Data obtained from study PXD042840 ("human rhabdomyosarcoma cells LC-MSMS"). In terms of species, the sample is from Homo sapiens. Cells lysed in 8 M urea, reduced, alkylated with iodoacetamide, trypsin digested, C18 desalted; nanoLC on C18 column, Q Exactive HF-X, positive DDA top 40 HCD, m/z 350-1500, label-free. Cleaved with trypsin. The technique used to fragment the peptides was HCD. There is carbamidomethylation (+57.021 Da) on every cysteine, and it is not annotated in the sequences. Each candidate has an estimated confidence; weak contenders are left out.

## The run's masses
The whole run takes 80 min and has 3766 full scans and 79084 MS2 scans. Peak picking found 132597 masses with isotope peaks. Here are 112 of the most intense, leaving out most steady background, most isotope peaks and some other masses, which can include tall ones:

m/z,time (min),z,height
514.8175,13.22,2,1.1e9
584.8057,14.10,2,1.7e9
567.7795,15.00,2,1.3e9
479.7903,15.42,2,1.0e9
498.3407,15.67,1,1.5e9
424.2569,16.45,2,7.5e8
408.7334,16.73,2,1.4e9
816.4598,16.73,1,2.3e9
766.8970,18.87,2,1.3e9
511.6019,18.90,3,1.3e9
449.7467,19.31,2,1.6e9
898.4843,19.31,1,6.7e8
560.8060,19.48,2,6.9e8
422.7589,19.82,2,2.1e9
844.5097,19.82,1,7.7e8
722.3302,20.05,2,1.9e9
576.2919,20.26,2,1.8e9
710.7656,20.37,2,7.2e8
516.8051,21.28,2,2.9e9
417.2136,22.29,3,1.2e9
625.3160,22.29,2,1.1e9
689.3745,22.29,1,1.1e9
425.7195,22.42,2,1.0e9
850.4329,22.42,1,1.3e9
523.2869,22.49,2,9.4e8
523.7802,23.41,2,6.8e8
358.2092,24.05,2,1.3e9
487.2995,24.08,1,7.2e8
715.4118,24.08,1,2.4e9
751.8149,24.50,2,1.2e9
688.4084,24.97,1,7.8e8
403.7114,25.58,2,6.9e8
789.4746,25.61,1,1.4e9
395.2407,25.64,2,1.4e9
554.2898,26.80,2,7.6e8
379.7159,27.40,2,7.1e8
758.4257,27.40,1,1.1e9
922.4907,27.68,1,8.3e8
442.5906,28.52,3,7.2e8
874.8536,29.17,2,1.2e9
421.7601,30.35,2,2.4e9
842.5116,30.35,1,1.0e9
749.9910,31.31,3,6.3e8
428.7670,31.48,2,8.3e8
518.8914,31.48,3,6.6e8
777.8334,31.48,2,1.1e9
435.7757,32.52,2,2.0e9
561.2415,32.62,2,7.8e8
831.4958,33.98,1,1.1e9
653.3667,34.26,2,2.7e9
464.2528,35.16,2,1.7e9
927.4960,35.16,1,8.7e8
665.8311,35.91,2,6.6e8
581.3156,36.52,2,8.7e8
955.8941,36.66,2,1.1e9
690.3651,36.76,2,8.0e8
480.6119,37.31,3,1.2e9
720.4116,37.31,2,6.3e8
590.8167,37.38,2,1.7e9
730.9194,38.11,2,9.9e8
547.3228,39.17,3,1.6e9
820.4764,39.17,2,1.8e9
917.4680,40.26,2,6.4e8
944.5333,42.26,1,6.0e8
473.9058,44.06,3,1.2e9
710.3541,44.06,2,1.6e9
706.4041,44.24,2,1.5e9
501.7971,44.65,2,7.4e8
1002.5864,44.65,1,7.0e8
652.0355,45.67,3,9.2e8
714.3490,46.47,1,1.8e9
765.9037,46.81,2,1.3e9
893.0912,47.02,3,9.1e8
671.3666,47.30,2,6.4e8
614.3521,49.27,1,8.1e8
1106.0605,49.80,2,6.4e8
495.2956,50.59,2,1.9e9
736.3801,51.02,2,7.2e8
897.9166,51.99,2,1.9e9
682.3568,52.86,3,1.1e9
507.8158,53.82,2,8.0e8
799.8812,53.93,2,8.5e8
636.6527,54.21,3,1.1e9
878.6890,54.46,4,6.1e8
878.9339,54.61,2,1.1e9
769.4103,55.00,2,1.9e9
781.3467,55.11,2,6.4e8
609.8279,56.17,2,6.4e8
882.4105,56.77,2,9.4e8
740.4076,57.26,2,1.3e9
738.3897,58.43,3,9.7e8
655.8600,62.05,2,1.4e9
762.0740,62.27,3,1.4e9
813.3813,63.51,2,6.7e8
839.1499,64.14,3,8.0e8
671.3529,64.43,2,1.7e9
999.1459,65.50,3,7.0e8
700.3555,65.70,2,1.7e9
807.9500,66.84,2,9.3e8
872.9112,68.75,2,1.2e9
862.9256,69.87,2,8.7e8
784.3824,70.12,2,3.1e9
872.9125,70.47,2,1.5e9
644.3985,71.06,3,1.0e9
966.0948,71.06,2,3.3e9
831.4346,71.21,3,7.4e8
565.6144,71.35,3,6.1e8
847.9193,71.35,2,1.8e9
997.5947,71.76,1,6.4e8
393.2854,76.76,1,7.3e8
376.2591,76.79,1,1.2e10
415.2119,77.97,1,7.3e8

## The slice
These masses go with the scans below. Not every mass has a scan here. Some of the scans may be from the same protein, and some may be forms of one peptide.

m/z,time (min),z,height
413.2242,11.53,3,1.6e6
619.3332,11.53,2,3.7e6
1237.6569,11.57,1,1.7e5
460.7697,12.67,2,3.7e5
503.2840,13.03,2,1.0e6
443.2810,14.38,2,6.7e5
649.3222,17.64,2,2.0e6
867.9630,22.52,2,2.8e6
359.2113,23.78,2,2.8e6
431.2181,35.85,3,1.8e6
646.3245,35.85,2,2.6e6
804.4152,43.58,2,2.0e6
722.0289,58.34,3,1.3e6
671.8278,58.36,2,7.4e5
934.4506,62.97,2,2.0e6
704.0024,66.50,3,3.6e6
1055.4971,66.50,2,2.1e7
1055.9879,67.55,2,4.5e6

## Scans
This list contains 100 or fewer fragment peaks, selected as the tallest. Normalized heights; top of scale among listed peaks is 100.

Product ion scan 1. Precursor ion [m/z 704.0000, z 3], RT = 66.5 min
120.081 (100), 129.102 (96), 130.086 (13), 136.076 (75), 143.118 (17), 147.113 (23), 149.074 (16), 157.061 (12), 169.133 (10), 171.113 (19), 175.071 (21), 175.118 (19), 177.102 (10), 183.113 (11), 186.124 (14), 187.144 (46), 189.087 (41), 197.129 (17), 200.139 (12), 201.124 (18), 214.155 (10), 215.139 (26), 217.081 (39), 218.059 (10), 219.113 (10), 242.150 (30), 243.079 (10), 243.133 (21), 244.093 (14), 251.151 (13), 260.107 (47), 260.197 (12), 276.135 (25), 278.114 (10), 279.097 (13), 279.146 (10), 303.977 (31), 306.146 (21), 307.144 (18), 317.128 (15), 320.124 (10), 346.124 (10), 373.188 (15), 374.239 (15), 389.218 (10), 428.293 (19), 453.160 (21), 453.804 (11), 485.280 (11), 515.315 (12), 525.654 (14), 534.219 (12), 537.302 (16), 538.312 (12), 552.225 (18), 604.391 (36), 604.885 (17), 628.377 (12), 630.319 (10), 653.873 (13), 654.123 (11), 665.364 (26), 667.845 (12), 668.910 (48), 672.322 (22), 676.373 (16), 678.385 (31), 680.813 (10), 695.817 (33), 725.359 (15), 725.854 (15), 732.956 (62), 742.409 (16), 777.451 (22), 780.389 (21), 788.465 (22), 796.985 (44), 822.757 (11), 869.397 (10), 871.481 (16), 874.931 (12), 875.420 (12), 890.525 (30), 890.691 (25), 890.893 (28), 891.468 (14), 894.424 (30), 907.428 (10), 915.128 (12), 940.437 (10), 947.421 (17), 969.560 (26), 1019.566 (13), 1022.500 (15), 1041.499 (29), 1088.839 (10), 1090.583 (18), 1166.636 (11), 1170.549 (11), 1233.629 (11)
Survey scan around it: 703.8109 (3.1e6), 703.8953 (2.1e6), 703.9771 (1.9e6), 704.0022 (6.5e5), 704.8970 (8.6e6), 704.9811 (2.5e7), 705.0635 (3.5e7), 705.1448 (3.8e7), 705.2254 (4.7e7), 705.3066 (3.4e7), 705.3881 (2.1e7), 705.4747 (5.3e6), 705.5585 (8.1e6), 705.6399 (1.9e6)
Likeliest peptide: SSYDVFQLEFNDGAYNIK
Confidence: 99%
Could also be: nothing close
Assigned peaks: imm F at 120.081; y1-H2O at 129.102; imm Y at 136.076; y8 at 894.424; y9 at 1041.499; y6 at 665.364; y1 at 147.113; b2 at 175.071; y7 at 780.389; b4 at 453.160; b5 at 552.225; y4 at 537.302; y3 at 374.239; int DGA at 244.093; y1-NH3 at 130.086; y2 at 260.197; b2-H2O at 157.061; b5-H2O at 534.219; y10 at 1170.549; b3-H2O at 320.124; int FQL at 389.218; b8 at 940.437

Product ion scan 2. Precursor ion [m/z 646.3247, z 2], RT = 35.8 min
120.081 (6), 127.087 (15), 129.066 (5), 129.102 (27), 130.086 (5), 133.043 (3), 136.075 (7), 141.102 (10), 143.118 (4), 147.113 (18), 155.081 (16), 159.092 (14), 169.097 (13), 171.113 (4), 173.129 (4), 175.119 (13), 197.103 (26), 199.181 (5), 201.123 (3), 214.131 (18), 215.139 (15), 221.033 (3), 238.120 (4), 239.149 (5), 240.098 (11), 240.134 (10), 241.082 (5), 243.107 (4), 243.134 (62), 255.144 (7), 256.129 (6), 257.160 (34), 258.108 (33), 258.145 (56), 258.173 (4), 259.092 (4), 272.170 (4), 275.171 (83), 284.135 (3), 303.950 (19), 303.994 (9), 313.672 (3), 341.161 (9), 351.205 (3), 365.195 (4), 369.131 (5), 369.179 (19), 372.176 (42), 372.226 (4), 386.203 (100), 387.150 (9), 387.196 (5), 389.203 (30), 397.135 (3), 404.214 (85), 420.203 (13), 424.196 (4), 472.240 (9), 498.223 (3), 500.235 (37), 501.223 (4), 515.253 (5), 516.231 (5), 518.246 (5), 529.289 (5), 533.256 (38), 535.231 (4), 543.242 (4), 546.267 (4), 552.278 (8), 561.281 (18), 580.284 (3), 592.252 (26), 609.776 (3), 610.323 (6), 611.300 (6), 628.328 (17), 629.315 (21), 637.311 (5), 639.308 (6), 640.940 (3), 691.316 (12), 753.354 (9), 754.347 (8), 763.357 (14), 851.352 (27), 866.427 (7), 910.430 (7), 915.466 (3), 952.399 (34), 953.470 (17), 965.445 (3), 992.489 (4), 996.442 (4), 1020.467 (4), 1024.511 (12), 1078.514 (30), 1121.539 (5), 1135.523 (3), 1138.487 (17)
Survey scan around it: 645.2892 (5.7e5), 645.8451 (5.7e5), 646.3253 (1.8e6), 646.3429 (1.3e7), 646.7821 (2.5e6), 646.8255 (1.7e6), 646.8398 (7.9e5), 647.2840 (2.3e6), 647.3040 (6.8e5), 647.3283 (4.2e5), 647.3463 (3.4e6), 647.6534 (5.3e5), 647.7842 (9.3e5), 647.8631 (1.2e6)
Likeliest peptide: GRPAFPFSCPR
Confidence: 90%
Could also be: nothing close
Assigned peaks: y9 at 1078.514; b2-NH3 at 197.103; b2 at 214.131; y6 at 763.357; y1 at 175.119; y2-NH3 at 255.144; y7 at 910.430; imm F at 120.081; b5 at 529.289; precursor-H2O(2+) at 637.311; y4-H2O at 501.223; b4-NH3 at 365.195; y2 at 272.170; b9 at 1020.467; b6(2+) at 313.672; imm C(cam) at 133.043

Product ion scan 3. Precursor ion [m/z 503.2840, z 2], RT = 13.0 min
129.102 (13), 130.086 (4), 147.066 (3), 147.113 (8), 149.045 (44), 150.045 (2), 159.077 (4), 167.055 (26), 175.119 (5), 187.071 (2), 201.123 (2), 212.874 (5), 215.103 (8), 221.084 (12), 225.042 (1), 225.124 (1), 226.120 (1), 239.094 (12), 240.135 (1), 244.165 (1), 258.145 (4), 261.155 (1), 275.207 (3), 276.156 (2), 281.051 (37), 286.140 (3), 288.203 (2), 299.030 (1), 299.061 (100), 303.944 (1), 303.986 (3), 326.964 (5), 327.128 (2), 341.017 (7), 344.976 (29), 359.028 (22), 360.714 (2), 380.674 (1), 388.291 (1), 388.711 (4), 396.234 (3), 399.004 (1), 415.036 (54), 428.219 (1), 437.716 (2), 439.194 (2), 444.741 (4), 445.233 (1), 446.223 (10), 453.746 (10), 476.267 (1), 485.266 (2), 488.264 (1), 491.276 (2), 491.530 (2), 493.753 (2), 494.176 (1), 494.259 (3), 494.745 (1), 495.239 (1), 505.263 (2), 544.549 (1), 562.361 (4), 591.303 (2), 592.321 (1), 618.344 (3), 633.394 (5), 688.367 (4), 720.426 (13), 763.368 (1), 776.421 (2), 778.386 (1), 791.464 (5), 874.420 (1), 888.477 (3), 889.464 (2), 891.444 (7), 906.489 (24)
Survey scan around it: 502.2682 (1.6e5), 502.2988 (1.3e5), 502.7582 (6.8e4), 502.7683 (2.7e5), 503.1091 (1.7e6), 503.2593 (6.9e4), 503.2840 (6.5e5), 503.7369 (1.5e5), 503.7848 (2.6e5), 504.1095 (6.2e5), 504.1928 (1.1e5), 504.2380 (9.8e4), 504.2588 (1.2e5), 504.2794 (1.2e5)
Likeliest peptide: VN(+0.98)ASASSLKK
Confidence: 99%
Could also be: nothing close
Assigned peaks: y9 at 906.489; y7 at 720.426; y1-H2O at 129.102; y9(2+) at 453.746; y1 at 147.113; b2 at 215.103; y6 at 633.394; y8 at 791.464; a3 at 258.145; y5 at 562.361; y9-H2O(2+) at 444.741; y1-NH3 at 130.086; y8(2+) at 396.234; y2 at 275.207; y9-H2O at 888.477; b3 at 286.140; y7(2+) at 360.714; y9-NH3 at 889.464; y9-NH3(2+) at 445.233; y3 at 388.291

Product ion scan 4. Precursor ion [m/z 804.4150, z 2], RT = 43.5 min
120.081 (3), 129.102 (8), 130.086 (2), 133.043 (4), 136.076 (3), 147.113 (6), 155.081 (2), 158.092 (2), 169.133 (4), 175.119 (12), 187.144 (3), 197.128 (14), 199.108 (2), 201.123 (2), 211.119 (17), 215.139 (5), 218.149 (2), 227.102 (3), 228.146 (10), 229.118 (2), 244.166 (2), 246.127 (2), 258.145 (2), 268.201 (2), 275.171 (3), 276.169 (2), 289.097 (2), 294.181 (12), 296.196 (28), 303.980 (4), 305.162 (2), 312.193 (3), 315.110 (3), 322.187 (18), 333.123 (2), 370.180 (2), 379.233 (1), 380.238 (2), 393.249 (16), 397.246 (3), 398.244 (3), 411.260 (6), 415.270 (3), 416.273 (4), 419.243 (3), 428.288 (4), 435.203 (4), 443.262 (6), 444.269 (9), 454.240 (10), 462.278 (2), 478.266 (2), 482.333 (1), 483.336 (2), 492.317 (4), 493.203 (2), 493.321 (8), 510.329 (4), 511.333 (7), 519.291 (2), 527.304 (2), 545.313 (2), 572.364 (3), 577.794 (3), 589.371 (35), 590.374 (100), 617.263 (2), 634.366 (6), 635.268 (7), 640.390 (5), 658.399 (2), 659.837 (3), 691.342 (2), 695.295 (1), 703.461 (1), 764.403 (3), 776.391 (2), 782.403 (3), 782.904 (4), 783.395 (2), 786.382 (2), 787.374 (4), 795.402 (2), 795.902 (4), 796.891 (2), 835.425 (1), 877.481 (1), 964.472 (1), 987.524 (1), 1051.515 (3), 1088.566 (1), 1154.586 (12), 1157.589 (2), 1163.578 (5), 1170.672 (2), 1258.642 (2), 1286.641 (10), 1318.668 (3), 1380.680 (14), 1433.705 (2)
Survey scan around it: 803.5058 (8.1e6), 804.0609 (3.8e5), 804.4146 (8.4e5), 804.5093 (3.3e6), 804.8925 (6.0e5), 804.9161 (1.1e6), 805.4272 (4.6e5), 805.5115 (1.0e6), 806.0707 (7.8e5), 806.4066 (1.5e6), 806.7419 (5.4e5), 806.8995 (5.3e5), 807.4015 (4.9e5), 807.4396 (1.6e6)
Likeliest peptide: ARPEPATGYTLEFR
Confidence: 70%
Could also be: something else (prob. 30%)
Assigned peaks: y2 at 322.187; b2-NH3 at 211.119; y12 at 1380.680; y10 at 1154.586; y1 at 175.119; b4 at 454.240; b2 at 228.146; b12 at 1286.641; precursor-NH3(2+) at 795.902; imm Y at 136.076; y10(2+) at 577.794; imm F at 120.081; y2-NH3 at 305.162; precursor-H2O(2+) at 795.402; y1-NH3 at 158.092; b11 at 1157.589; b13 at 1433.705; a12 at 1258.642

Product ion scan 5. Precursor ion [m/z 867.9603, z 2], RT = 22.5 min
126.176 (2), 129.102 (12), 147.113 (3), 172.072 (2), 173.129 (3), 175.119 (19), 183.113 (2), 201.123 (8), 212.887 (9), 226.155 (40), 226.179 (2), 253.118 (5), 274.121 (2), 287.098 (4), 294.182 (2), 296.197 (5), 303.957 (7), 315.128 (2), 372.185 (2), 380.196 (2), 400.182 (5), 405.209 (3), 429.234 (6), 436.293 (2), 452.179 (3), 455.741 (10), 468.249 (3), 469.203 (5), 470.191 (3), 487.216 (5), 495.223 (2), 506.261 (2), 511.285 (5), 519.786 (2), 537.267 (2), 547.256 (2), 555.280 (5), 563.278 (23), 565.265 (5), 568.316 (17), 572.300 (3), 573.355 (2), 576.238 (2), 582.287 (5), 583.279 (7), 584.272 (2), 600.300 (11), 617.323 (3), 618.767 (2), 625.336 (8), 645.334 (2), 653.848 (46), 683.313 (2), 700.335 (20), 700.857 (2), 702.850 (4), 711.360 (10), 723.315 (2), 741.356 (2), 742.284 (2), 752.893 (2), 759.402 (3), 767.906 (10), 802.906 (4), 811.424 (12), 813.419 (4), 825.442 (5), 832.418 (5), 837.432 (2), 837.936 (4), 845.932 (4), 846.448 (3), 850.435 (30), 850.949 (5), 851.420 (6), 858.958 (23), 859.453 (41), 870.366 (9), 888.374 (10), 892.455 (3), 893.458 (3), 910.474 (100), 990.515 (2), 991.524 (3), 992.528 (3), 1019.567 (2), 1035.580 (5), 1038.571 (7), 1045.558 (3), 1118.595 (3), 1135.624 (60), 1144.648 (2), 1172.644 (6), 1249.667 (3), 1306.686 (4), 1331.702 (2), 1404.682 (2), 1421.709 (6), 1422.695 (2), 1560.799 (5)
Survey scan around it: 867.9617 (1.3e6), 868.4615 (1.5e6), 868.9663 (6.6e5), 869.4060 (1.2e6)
Likeliest peptide: LSLDGNPKPIHGTTER
Confidence: 99%
Could also be: nothing close
Assigned peaks: y8 at 910.474; y10 at 1135.624; y12(2+) at 653.848; precursor-NH3(2+) at 859.453; int PK at 226.155; y5 at 563.278; precursor-H2O(2+) at 858.958; y6 at 700.335; y1 at 175.119; y10(2+) at 568.316; y15(2+) at 811.424; b6 at 600.300; y13(2+) at 711.360; y8(2+) at 455.741; y14(2+) at 767.906; y11(2+) at 625.336; b2 at 201.123; y9 at 1038.571; b6-NH3 at 583.279; b4 at 429.234; b11 at 1172.644; y13 at 1421.709; b6-H2O at 582.287; b15 at 1560.799; b10 at 1035.580; int LDGN at 400.182; b8 at 825.442; b3-H2O at 296.197; y7 at 813.419; y15-NH3(2+) at 802.906; int DGN at 287.098; y12 at 1306.686; y13-NH3(2+) at 702.850; y10-NH3 at 1118.595; b5-H2O at 468.249; y8-NH3 at 893.458; y3 at 405.209; y8-H2O at 892.455; a6 at 572.300; y11 at 1249.667; a2 at 173.129; y4 at 506.261; y6-NH3 at 683.313; y13-NH3 at 1404.682; y12-NH3(2+) at 645.334; b2-H2O at 183.113; int PKPI at 436.293; int GN at 172.072; a11 at 1144.648; y9(2+) at 519.786

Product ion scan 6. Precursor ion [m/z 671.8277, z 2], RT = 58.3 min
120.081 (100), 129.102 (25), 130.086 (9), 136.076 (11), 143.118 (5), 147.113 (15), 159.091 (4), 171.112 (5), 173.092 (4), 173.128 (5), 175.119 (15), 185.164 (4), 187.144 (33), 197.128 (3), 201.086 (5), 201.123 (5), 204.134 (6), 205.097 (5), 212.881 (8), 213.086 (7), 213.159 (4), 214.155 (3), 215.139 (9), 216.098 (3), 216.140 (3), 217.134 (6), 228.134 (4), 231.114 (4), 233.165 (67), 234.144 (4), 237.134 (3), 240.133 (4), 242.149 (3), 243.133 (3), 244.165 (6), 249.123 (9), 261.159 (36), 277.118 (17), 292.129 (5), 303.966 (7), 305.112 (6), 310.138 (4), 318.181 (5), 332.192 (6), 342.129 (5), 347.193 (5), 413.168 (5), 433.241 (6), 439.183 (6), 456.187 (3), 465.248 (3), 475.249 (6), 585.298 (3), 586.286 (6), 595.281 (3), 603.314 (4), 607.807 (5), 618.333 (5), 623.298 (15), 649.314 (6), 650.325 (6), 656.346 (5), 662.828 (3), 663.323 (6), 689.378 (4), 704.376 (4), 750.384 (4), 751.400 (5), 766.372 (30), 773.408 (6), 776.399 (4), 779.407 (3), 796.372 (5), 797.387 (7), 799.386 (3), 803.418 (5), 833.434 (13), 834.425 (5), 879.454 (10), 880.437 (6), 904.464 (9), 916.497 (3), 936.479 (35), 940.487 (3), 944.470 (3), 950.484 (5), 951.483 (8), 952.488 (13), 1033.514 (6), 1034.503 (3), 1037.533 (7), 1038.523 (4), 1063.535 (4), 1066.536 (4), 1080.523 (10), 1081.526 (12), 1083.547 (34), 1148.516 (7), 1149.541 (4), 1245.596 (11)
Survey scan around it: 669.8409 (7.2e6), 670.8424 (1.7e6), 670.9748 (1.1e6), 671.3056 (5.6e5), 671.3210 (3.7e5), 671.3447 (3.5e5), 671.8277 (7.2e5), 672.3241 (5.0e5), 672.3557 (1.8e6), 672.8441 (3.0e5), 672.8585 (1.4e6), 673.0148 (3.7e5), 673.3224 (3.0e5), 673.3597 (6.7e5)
Likeliest peptide: PPDEAGSAAVCLR
Confidence: 90%
Could also be: nothing close
Assigned peaks: y1 at 175.119; y12(2+) at 623.298; y8 at 833.434; y12 at 1245.596; y9 at 904.464; y11 at 1148.516; y10 at 1033.514; b4 at 439.183; precursor-NH3(2+) at 663.323; b3-H2O at 292.129; y5 at 618.333; b3 at 310.138; y6 at 689.378; y7 at 776.399; precursor-H2O(2+) at 662.828

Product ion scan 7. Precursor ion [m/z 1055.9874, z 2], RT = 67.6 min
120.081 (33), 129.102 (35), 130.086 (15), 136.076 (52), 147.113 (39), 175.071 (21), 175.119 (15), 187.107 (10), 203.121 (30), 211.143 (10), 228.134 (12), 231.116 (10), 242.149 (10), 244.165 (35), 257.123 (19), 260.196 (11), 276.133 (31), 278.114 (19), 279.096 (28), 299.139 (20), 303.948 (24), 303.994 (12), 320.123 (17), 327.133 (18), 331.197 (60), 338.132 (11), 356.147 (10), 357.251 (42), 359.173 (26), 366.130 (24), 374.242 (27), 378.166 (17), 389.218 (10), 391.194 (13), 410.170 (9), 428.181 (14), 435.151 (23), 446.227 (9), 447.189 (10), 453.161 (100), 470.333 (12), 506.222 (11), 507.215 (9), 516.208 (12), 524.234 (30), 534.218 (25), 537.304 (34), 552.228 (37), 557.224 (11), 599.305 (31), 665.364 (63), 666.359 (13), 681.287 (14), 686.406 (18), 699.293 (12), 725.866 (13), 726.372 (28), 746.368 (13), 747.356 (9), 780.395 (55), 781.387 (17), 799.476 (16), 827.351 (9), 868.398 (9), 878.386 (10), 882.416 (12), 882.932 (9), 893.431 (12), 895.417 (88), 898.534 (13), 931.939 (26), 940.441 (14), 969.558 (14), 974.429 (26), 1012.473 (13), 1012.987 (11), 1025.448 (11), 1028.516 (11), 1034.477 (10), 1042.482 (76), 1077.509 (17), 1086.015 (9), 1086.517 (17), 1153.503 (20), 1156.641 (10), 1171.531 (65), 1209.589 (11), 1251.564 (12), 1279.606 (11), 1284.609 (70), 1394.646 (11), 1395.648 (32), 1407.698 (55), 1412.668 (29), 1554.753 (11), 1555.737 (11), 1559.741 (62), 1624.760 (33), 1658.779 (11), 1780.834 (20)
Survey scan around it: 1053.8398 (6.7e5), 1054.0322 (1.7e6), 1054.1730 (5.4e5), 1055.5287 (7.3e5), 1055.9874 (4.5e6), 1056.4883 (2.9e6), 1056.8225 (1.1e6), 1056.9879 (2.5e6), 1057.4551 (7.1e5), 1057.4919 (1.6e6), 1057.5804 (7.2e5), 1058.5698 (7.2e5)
Compared with scan 1, the neutral mass is about 0.98 Da heavier. Shared peaks include that scan's b5, b8, y1, y2, y3, y4, y6 and y7. Moved by the same mass: scan 1's y8 to 895.417, y9 to 1042.482, y10 to 1171.531.
Likeliest peptide: SSYDVFQLEFN(+0.98)DGAYNIK
Confidence: 98%
Could also be: nothing close
Assigned peaks: b4 at 453.161; y8 at 895.417; y9 at 1042.482; y11 at 1284.609; y10 at 1171.531; y6 at 665.364; y13 at 1559.741; y7 at 780.395; imm Y at 136.076; y1 at 147.113; b5 at 552.228; y1-H2O at 129.102; y4 at 537.304; imm F at 120.081; y12-NH3 at 1395.648; int FQ at 276.133; a5 at 524.234; y12 at 1412.668; int YD at 279.096; y3 at 374.242; b5-H2O at 534.218; int SYD at 366.130; b4-H2O at 435.151; b2 at 175.071; y10-H2O at 1153.503; int YN at 278.114; b3-H2O at 320.123; int YDV at 378.166; y1-NH3 at 130.086; b8 at 940.441; b6-H2O at 681.287; y17(2+) at 1012.473; int YNI at 391.194; int NI at 228.134; b6 at 699.293; y12-H2O at 1394.646; y9-NH3 at 1025.448; y2 at 260.196; b3 at 338.132; y14 at 1658.779; y8-NH3 at 878.386; int QL at 242.149; int FQL at 389.218; b7 at 827.351

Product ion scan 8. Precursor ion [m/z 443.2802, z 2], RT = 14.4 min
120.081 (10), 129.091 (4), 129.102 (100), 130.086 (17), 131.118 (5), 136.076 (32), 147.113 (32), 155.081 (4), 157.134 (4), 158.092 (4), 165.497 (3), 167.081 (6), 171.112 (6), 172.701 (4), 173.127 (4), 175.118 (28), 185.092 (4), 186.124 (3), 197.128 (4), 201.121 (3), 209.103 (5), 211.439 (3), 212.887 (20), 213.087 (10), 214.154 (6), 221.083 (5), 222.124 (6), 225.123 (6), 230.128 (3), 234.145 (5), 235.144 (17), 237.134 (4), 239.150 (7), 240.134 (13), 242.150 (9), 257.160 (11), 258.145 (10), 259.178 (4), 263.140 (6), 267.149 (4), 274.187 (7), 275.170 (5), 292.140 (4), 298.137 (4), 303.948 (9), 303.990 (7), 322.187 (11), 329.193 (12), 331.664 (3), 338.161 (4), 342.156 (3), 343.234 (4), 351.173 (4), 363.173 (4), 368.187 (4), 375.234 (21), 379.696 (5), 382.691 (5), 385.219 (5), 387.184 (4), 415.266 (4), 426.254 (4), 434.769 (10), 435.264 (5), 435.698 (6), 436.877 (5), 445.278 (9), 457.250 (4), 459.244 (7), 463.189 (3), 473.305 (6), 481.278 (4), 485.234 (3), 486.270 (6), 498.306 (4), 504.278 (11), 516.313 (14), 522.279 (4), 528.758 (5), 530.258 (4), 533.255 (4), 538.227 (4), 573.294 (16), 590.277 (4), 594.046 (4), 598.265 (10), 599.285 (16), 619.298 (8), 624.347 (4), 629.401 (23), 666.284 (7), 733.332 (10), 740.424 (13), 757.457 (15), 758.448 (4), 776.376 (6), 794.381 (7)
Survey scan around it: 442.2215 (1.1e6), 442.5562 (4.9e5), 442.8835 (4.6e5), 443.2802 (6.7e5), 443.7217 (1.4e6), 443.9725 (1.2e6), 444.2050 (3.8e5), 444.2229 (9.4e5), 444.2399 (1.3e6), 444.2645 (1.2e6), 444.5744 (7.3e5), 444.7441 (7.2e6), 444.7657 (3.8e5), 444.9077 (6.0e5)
Likeliest peptide: KQIAGLQK
Confidence: 99%
Could also be: nothing close
Assigned peaks: y1-H2O at 129.102; y1 at 147.113; y6 at 629.401; y1-NH3 at 130.086; y7 at 757.457; y5 at 516.313; b2-NH3 at 240.134; y7-NH3 at 740.424; b2 at 257.160; precursor-NH3(2+) at 434.769; y2-NH3 at 258.145; y4 at 445.278; int IAG at 242.150; b2-H2O at 239.150; y2 at 275.170; b5 at 498.306; b5-NH3 at 481.278

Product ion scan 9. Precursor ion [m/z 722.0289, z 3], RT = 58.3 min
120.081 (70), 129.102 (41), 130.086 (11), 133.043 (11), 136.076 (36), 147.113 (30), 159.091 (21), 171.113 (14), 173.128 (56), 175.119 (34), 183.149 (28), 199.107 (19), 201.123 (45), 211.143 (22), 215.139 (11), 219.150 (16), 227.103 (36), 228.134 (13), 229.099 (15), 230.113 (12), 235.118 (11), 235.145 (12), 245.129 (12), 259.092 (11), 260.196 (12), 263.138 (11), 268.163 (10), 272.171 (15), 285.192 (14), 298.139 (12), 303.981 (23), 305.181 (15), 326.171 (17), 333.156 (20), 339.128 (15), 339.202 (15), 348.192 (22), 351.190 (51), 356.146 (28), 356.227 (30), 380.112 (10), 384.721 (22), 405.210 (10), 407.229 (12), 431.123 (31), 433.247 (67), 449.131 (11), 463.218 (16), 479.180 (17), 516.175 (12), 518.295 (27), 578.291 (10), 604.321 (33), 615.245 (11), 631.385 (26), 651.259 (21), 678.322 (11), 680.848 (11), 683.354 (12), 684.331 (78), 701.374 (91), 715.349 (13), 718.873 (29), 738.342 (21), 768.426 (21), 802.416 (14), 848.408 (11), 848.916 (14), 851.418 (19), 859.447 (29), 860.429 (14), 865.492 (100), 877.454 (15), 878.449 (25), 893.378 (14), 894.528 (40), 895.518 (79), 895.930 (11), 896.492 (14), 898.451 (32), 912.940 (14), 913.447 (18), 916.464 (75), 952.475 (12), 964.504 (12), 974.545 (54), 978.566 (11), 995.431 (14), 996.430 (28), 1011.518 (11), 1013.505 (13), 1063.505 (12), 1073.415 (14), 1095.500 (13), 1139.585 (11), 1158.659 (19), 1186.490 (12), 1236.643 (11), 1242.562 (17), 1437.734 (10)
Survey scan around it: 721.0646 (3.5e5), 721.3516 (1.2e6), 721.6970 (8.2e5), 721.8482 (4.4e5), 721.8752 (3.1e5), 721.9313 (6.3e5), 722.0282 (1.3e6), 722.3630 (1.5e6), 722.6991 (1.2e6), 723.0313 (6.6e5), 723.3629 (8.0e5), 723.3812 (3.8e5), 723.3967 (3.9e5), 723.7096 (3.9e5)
Likeliest peptide: IPEECVAEEELPHLLTER
Confidence: 99%
Could also be: nothing close
Assigned peaks: y7 at 865.492; y17(3+) at 684.331; y7(2+) at 433.247; y1 at 175.119; y12(2+) at 718.873; a2 at 183.149; y4 at 518.295; y5 at 631.385; b2 at 211.143; y6(2+) at 384.721; y6 at 768.426; y15(2+)+i at 913.447; y15(2+) at 912.940; y11(2+) at 683.354; b10 at 1186.490; y8 at 978.566; imm C(cam) at 133.043; y10 at 1236.643; y3 at 405.210
Likely also present: FGQAATMEGIGAIGGTPPAFNR, charge 3, m/z 721.70; its peaks: b3 at 333.156; y5 at 604.321; y6 at 701.374; y7 at 802.416; y8 at 859.447; b9 at 893.378; y9 at 916.464

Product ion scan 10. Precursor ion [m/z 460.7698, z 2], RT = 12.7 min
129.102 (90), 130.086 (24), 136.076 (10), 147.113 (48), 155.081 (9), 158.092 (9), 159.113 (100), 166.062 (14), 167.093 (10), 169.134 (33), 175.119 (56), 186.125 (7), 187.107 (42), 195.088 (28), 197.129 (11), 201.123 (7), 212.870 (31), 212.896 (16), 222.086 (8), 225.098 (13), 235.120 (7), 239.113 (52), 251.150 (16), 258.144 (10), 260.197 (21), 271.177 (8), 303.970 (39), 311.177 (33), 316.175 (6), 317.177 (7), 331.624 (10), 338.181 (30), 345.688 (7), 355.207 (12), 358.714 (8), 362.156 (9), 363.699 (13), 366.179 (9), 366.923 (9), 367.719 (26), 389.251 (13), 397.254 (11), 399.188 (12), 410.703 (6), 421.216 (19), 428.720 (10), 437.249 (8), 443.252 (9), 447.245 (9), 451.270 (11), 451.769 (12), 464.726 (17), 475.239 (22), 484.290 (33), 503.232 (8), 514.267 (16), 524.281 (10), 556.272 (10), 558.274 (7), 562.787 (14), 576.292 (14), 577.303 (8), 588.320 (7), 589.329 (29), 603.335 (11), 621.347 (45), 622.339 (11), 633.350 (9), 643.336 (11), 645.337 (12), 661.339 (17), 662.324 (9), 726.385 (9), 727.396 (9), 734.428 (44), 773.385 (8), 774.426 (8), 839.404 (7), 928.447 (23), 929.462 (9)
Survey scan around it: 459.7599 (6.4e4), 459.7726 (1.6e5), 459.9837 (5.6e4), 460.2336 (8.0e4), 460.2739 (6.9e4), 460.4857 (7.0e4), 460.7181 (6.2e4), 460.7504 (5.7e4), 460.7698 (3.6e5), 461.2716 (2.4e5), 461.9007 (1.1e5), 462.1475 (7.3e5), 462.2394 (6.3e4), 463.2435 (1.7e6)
Likeliest peptide: SVIHSHIK
Confidence: 99%
Could also be: nothing close
Assigned peaks: a2 at 159.113; y1-H2O at 129.102; y1 at 147.113; y5 at 621.347; y6 at 734.428; b2 at 187.107; y5(2+) at 311.177; y4 at 484.290; int IHS at 338.181; y6(2+) at 367.719; y1-NH3 at 130.086; int IHSH at 475.239; y2 at 260.197; b6 at 661.339; precursor-H2O(2+) at 451.769; b6-H2O at 643.336; y5-H2O at 603.335; y3 at 397.254; b5 at 524.281; a6 at 633.350; int HSH at 362.156; b7 at 774.426; y6-H2O(2+) at 358.714; b4 at 437.249

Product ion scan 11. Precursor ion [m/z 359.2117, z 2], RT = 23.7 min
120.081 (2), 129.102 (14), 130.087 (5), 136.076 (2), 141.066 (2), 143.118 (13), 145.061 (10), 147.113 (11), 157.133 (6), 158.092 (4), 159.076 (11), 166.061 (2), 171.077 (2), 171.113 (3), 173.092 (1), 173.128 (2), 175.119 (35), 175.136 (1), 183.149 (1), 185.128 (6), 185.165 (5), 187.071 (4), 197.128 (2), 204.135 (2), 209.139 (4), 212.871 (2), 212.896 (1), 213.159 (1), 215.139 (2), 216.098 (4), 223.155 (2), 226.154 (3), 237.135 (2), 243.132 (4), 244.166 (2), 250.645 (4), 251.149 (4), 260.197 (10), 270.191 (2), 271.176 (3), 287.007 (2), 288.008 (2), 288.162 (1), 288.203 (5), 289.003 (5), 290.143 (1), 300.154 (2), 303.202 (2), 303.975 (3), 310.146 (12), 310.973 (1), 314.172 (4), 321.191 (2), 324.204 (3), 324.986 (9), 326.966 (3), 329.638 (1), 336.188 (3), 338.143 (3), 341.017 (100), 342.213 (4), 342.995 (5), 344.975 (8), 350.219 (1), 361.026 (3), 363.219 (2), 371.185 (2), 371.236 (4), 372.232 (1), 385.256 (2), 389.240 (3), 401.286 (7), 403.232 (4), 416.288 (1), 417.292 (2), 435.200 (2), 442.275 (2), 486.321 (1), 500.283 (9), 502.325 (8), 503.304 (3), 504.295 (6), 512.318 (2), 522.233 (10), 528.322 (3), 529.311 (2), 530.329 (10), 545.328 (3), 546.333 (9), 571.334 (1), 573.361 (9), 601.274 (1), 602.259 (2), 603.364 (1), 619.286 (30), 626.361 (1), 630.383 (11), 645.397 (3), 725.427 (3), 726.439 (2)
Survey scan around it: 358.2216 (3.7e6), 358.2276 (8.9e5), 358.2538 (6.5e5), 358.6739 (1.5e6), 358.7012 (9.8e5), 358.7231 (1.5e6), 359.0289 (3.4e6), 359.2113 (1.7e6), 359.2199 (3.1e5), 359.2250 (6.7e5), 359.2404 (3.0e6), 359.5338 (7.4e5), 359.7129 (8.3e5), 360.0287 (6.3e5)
Likeliest peptide: SGAIIEK
Confidence: 85%
Could also be: something else (prob. 15%)
Assigned peaks: y1-H2O at 129.102; y1 at 147.113; y6 at 630.383; b2 at 145.061; y5 at 573.361; y4 at 502.325; y1-NH3 at 130.087; b3 at 216.098; y3 at 389.240
Likely also present: AVELGVK, charge 2, m/z 358.22; its peaks: b2 at 171.113; b3 at 300.154; y3 at 303.202; y4 at 416.288; y5 at 545.328

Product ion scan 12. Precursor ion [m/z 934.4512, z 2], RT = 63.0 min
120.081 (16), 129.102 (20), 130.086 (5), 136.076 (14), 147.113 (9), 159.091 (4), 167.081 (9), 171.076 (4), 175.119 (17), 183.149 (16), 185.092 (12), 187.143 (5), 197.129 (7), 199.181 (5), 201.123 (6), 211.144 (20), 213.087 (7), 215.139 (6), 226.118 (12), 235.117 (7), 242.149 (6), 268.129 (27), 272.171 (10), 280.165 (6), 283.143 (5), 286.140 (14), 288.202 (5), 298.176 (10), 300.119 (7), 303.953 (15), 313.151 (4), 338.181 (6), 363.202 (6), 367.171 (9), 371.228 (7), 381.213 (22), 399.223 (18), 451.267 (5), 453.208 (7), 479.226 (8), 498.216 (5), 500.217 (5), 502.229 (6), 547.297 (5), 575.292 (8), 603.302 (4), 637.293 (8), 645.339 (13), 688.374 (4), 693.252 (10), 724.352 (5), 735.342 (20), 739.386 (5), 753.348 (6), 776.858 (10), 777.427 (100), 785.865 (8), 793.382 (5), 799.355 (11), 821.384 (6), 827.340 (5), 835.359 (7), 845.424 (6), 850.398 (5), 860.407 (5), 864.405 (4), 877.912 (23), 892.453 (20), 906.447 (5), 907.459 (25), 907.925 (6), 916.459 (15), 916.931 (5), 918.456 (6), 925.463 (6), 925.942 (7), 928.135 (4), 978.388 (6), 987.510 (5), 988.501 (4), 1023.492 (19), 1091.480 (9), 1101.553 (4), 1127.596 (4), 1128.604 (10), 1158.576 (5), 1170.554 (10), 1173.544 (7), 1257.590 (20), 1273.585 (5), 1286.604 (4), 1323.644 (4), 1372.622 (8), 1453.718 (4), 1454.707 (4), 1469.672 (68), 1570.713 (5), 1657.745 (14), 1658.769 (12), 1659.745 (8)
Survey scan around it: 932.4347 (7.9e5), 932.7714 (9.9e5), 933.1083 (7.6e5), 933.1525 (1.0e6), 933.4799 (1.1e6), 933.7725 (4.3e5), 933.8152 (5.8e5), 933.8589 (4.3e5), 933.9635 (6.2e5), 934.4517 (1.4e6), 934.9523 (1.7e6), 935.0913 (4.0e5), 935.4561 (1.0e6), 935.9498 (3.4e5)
Likeliest peptide: IPSTPDSFMDPASALYR
Confidence: 99%
Could also be: nothing close
Assigned peaks: y7 at 777.427; y13 at 1469.672; int PST-H2O at 268.129; y16(2+) at 877.912; b4-H2O at 381.213; y11 at 1257.590; y8 at 892.453; y13(2+) at 735.342; b2 at 211.144; y9 at 1023.492; b4 at 399.223; y1 at 175.119; a2 at 183.149; imm F at 120.081; y15 at 1657.745; imm Y at 136.076; int PST at 286.140; int PS at 185.092; y14-H2O(2+) at 776.858; int PDSFMD at 693.252; y10 at 1170.554; b3 at 298.176; int PS-H2O at 167.081; b10 at 1091.480; y14(2+) at 785.865; y12 at 1372.622; precursor-NH3(2+) at 925.942; a4 at 371.228; int PD at 213.087; int PDS at 300.119; y2 at 338.181; b3-H2O at 280.165; y14 at 1570.713; y3 at 451.267; int PSTPD at 498.216

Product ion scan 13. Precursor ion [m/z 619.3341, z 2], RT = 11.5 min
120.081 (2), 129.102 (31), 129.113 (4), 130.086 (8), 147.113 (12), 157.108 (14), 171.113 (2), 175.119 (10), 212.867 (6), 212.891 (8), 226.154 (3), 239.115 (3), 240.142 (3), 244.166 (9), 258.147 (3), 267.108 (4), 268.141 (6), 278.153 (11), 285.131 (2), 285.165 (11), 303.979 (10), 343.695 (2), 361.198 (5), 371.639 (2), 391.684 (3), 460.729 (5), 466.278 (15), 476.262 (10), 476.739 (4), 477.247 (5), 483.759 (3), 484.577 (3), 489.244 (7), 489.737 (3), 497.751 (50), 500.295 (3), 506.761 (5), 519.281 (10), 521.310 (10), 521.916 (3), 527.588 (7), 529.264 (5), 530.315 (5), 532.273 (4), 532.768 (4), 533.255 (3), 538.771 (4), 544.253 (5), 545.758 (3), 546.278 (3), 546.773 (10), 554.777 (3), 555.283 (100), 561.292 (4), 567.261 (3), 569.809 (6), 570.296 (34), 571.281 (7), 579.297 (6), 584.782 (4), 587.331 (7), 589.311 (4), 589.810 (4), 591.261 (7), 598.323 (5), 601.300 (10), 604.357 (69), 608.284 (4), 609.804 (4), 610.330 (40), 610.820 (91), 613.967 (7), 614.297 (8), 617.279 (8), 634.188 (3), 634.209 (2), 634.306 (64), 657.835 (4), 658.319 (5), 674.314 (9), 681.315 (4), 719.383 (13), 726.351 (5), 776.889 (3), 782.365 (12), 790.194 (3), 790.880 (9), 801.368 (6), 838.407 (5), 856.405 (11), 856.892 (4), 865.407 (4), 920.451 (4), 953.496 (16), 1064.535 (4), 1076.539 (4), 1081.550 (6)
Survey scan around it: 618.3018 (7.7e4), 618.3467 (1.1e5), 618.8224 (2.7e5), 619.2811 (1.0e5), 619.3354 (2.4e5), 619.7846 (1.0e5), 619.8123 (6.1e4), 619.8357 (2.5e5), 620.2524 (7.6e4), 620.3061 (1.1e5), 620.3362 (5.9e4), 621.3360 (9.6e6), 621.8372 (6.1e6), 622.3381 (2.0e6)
Likeliest peptide: RQPHN(+0.98)GFRPK
Confidence: 99%
Could also be: nothing close
Assigned peaks: precursor-NH3(2+) at 610.820; y5 at 604.357; b5 at 634.306; b8(2+) at 497.751; precursor-H2O(2+) at 610.330; y1-H2O at 129.102; y8 at 953.496; y6 at 719.383; y1 at 147.113; b2 at 285.165; b4 at 519.281; y2 at 244.166; y1-NH3 at 130.086; b5-NH3 at 617.279; b8-NH3(2+) at 489.244; y5-NH3 at 587.331; y9 at 1081.550; b2-NH3 at 268.141; y8(2+) at 477.247; int GFR at 361.198; y4-NH3 at 530.315; y9-NH3(2+) at 532.768; a1 at 129.113; y9-NH3 at 1064.535; b9(2+) at 546.278; y2-H2O at 226.154; imm F at 120.081

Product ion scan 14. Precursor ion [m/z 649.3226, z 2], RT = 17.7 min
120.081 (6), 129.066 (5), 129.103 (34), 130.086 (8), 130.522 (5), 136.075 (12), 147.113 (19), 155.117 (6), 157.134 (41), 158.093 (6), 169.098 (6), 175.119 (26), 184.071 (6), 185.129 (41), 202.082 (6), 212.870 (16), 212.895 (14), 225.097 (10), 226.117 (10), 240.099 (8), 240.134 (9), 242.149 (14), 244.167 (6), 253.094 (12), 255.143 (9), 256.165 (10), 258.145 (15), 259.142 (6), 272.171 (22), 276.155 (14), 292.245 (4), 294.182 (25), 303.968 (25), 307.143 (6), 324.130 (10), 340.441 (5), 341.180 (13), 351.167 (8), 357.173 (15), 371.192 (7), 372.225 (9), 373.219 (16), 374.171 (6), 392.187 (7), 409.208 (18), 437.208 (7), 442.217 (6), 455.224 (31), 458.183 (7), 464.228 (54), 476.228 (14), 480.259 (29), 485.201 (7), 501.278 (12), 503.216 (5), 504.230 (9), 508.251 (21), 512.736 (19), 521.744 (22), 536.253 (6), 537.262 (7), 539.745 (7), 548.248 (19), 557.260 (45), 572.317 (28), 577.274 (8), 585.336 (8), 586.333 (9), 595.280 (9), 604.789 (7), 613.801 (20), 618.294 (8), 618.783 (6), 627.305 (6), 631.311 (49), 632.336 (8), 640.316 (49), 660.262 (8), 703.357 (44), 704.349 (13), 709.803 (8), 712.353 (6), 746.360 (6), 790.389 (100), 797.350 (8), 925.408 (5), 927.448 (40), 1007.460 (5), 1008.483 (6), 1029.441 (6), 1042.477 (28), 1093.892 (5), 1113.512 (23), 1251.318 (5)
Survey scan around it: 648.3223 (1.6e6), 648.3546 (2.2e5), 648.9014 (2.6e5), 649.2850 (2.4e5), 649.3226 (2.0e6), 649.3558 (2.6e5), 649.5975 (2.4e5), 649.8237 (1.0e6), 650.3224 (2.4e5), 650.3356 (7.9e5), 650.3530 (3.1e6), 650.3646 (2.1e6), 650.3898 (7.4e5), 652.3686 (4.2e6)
Likeliest peptide: ALADHSMAQTPR
Confidence: 99%
Could also be: nothing close
Assigned peaks: y7 at 790.389; y8(2+) at 464.228; precursor-H2O(2+) at 640.316; y10(2+) at 557.260; y6 at 703.357; b2 at 185.129; a2 at 157.134; y8 at 927.448; y8-H2O(2+) at 455.224; a5 at 480.259; y9 at 1042.477; y5 at 572.317; y1 at 175.119; y10 at 1113.512; y9(2+) at 521.744; y2 at 272.171; b5 at 508.251; y11(2+) at 613.801; y9-H2O(2+) at 512.736; y10-H2O(2+) at 548.248; y3 at 373.219; y4 at 501.278; int DH at 253.094; int ADH at 324.130; b3 at 256.165; int HS at 225.097; y2-NH3 at 255.143; b6 at 595.280; b6-H2O at 577.274; b4 at 371.192; y11-H2O(2+) at 604.789; y1-NH3 at 158.093

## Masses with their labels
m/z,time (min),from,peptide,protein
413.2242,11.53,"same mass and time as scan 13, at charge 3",RQPHN(+0.98)GFRPK,SPATS2L
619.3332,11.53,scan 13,RQPHN(+0.98)GFRPK,SPATS2L
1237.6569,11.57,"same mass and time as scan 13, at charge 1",RQPHN(+0.98)GFRPK,SPATS2L
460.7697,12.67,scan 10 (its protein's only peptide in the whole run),SVIHSHIK,IFI16 (rests on one peptide)
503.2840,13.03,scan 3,VN(+0.98)ASASSLKK,FSCN1
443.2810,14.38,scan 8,KQIAGLQK,GULP1
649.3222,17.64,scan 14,ALADHSMAQTPR,SRPRA
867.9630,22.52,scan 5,LSLDGNPKPIHGTTER,SPATS2L
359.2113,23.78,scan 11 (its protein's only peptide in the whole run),SGAIIEK,B3GNTL1 (rests on one peptide)
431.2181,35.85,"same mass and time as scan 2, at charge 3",GRPAFPFSCPR,FZD7
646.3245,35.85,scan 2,GRPAFPFSCPR,FZD7
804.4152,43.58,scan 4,ARPEPATGYTLEFR (uncertain),"FSCN1, if the peptide is right"
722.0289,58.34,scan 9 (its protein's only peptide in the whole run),IPEECVAEEELPHLLTER,TTMP (rests on one peptide)
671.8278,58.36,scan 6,PPDEAGSAAVCLR,FSCN1
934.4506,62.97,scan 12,IPSTPDSFMDPASALYR,PSMB4
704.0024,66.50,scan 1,SSYDVFQLEFNDGAYNIK,FSCN1
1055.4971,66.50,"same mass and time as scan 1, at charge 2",SSYDVFQLEFNDGAYNIK,FSCN1
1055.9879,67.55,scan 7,SSYDVFQLEFN(+0.98)DGAYNIK,FSCN1

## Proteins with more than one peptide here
- Scans 1, 3, 6 and 7: 3 peptides of Fascin (FSCN1, Q16658). These scans cover residues 33-42, 51-63 and 409-426 of its 493 residues. Scan 4 may belong here too.
- Scans 5 and 13: 2 peptides of SPATS2-like protein (SPATS2L, Q9NUQ6). These scans cover residues 158-173 and 473-482 of its 558 residues.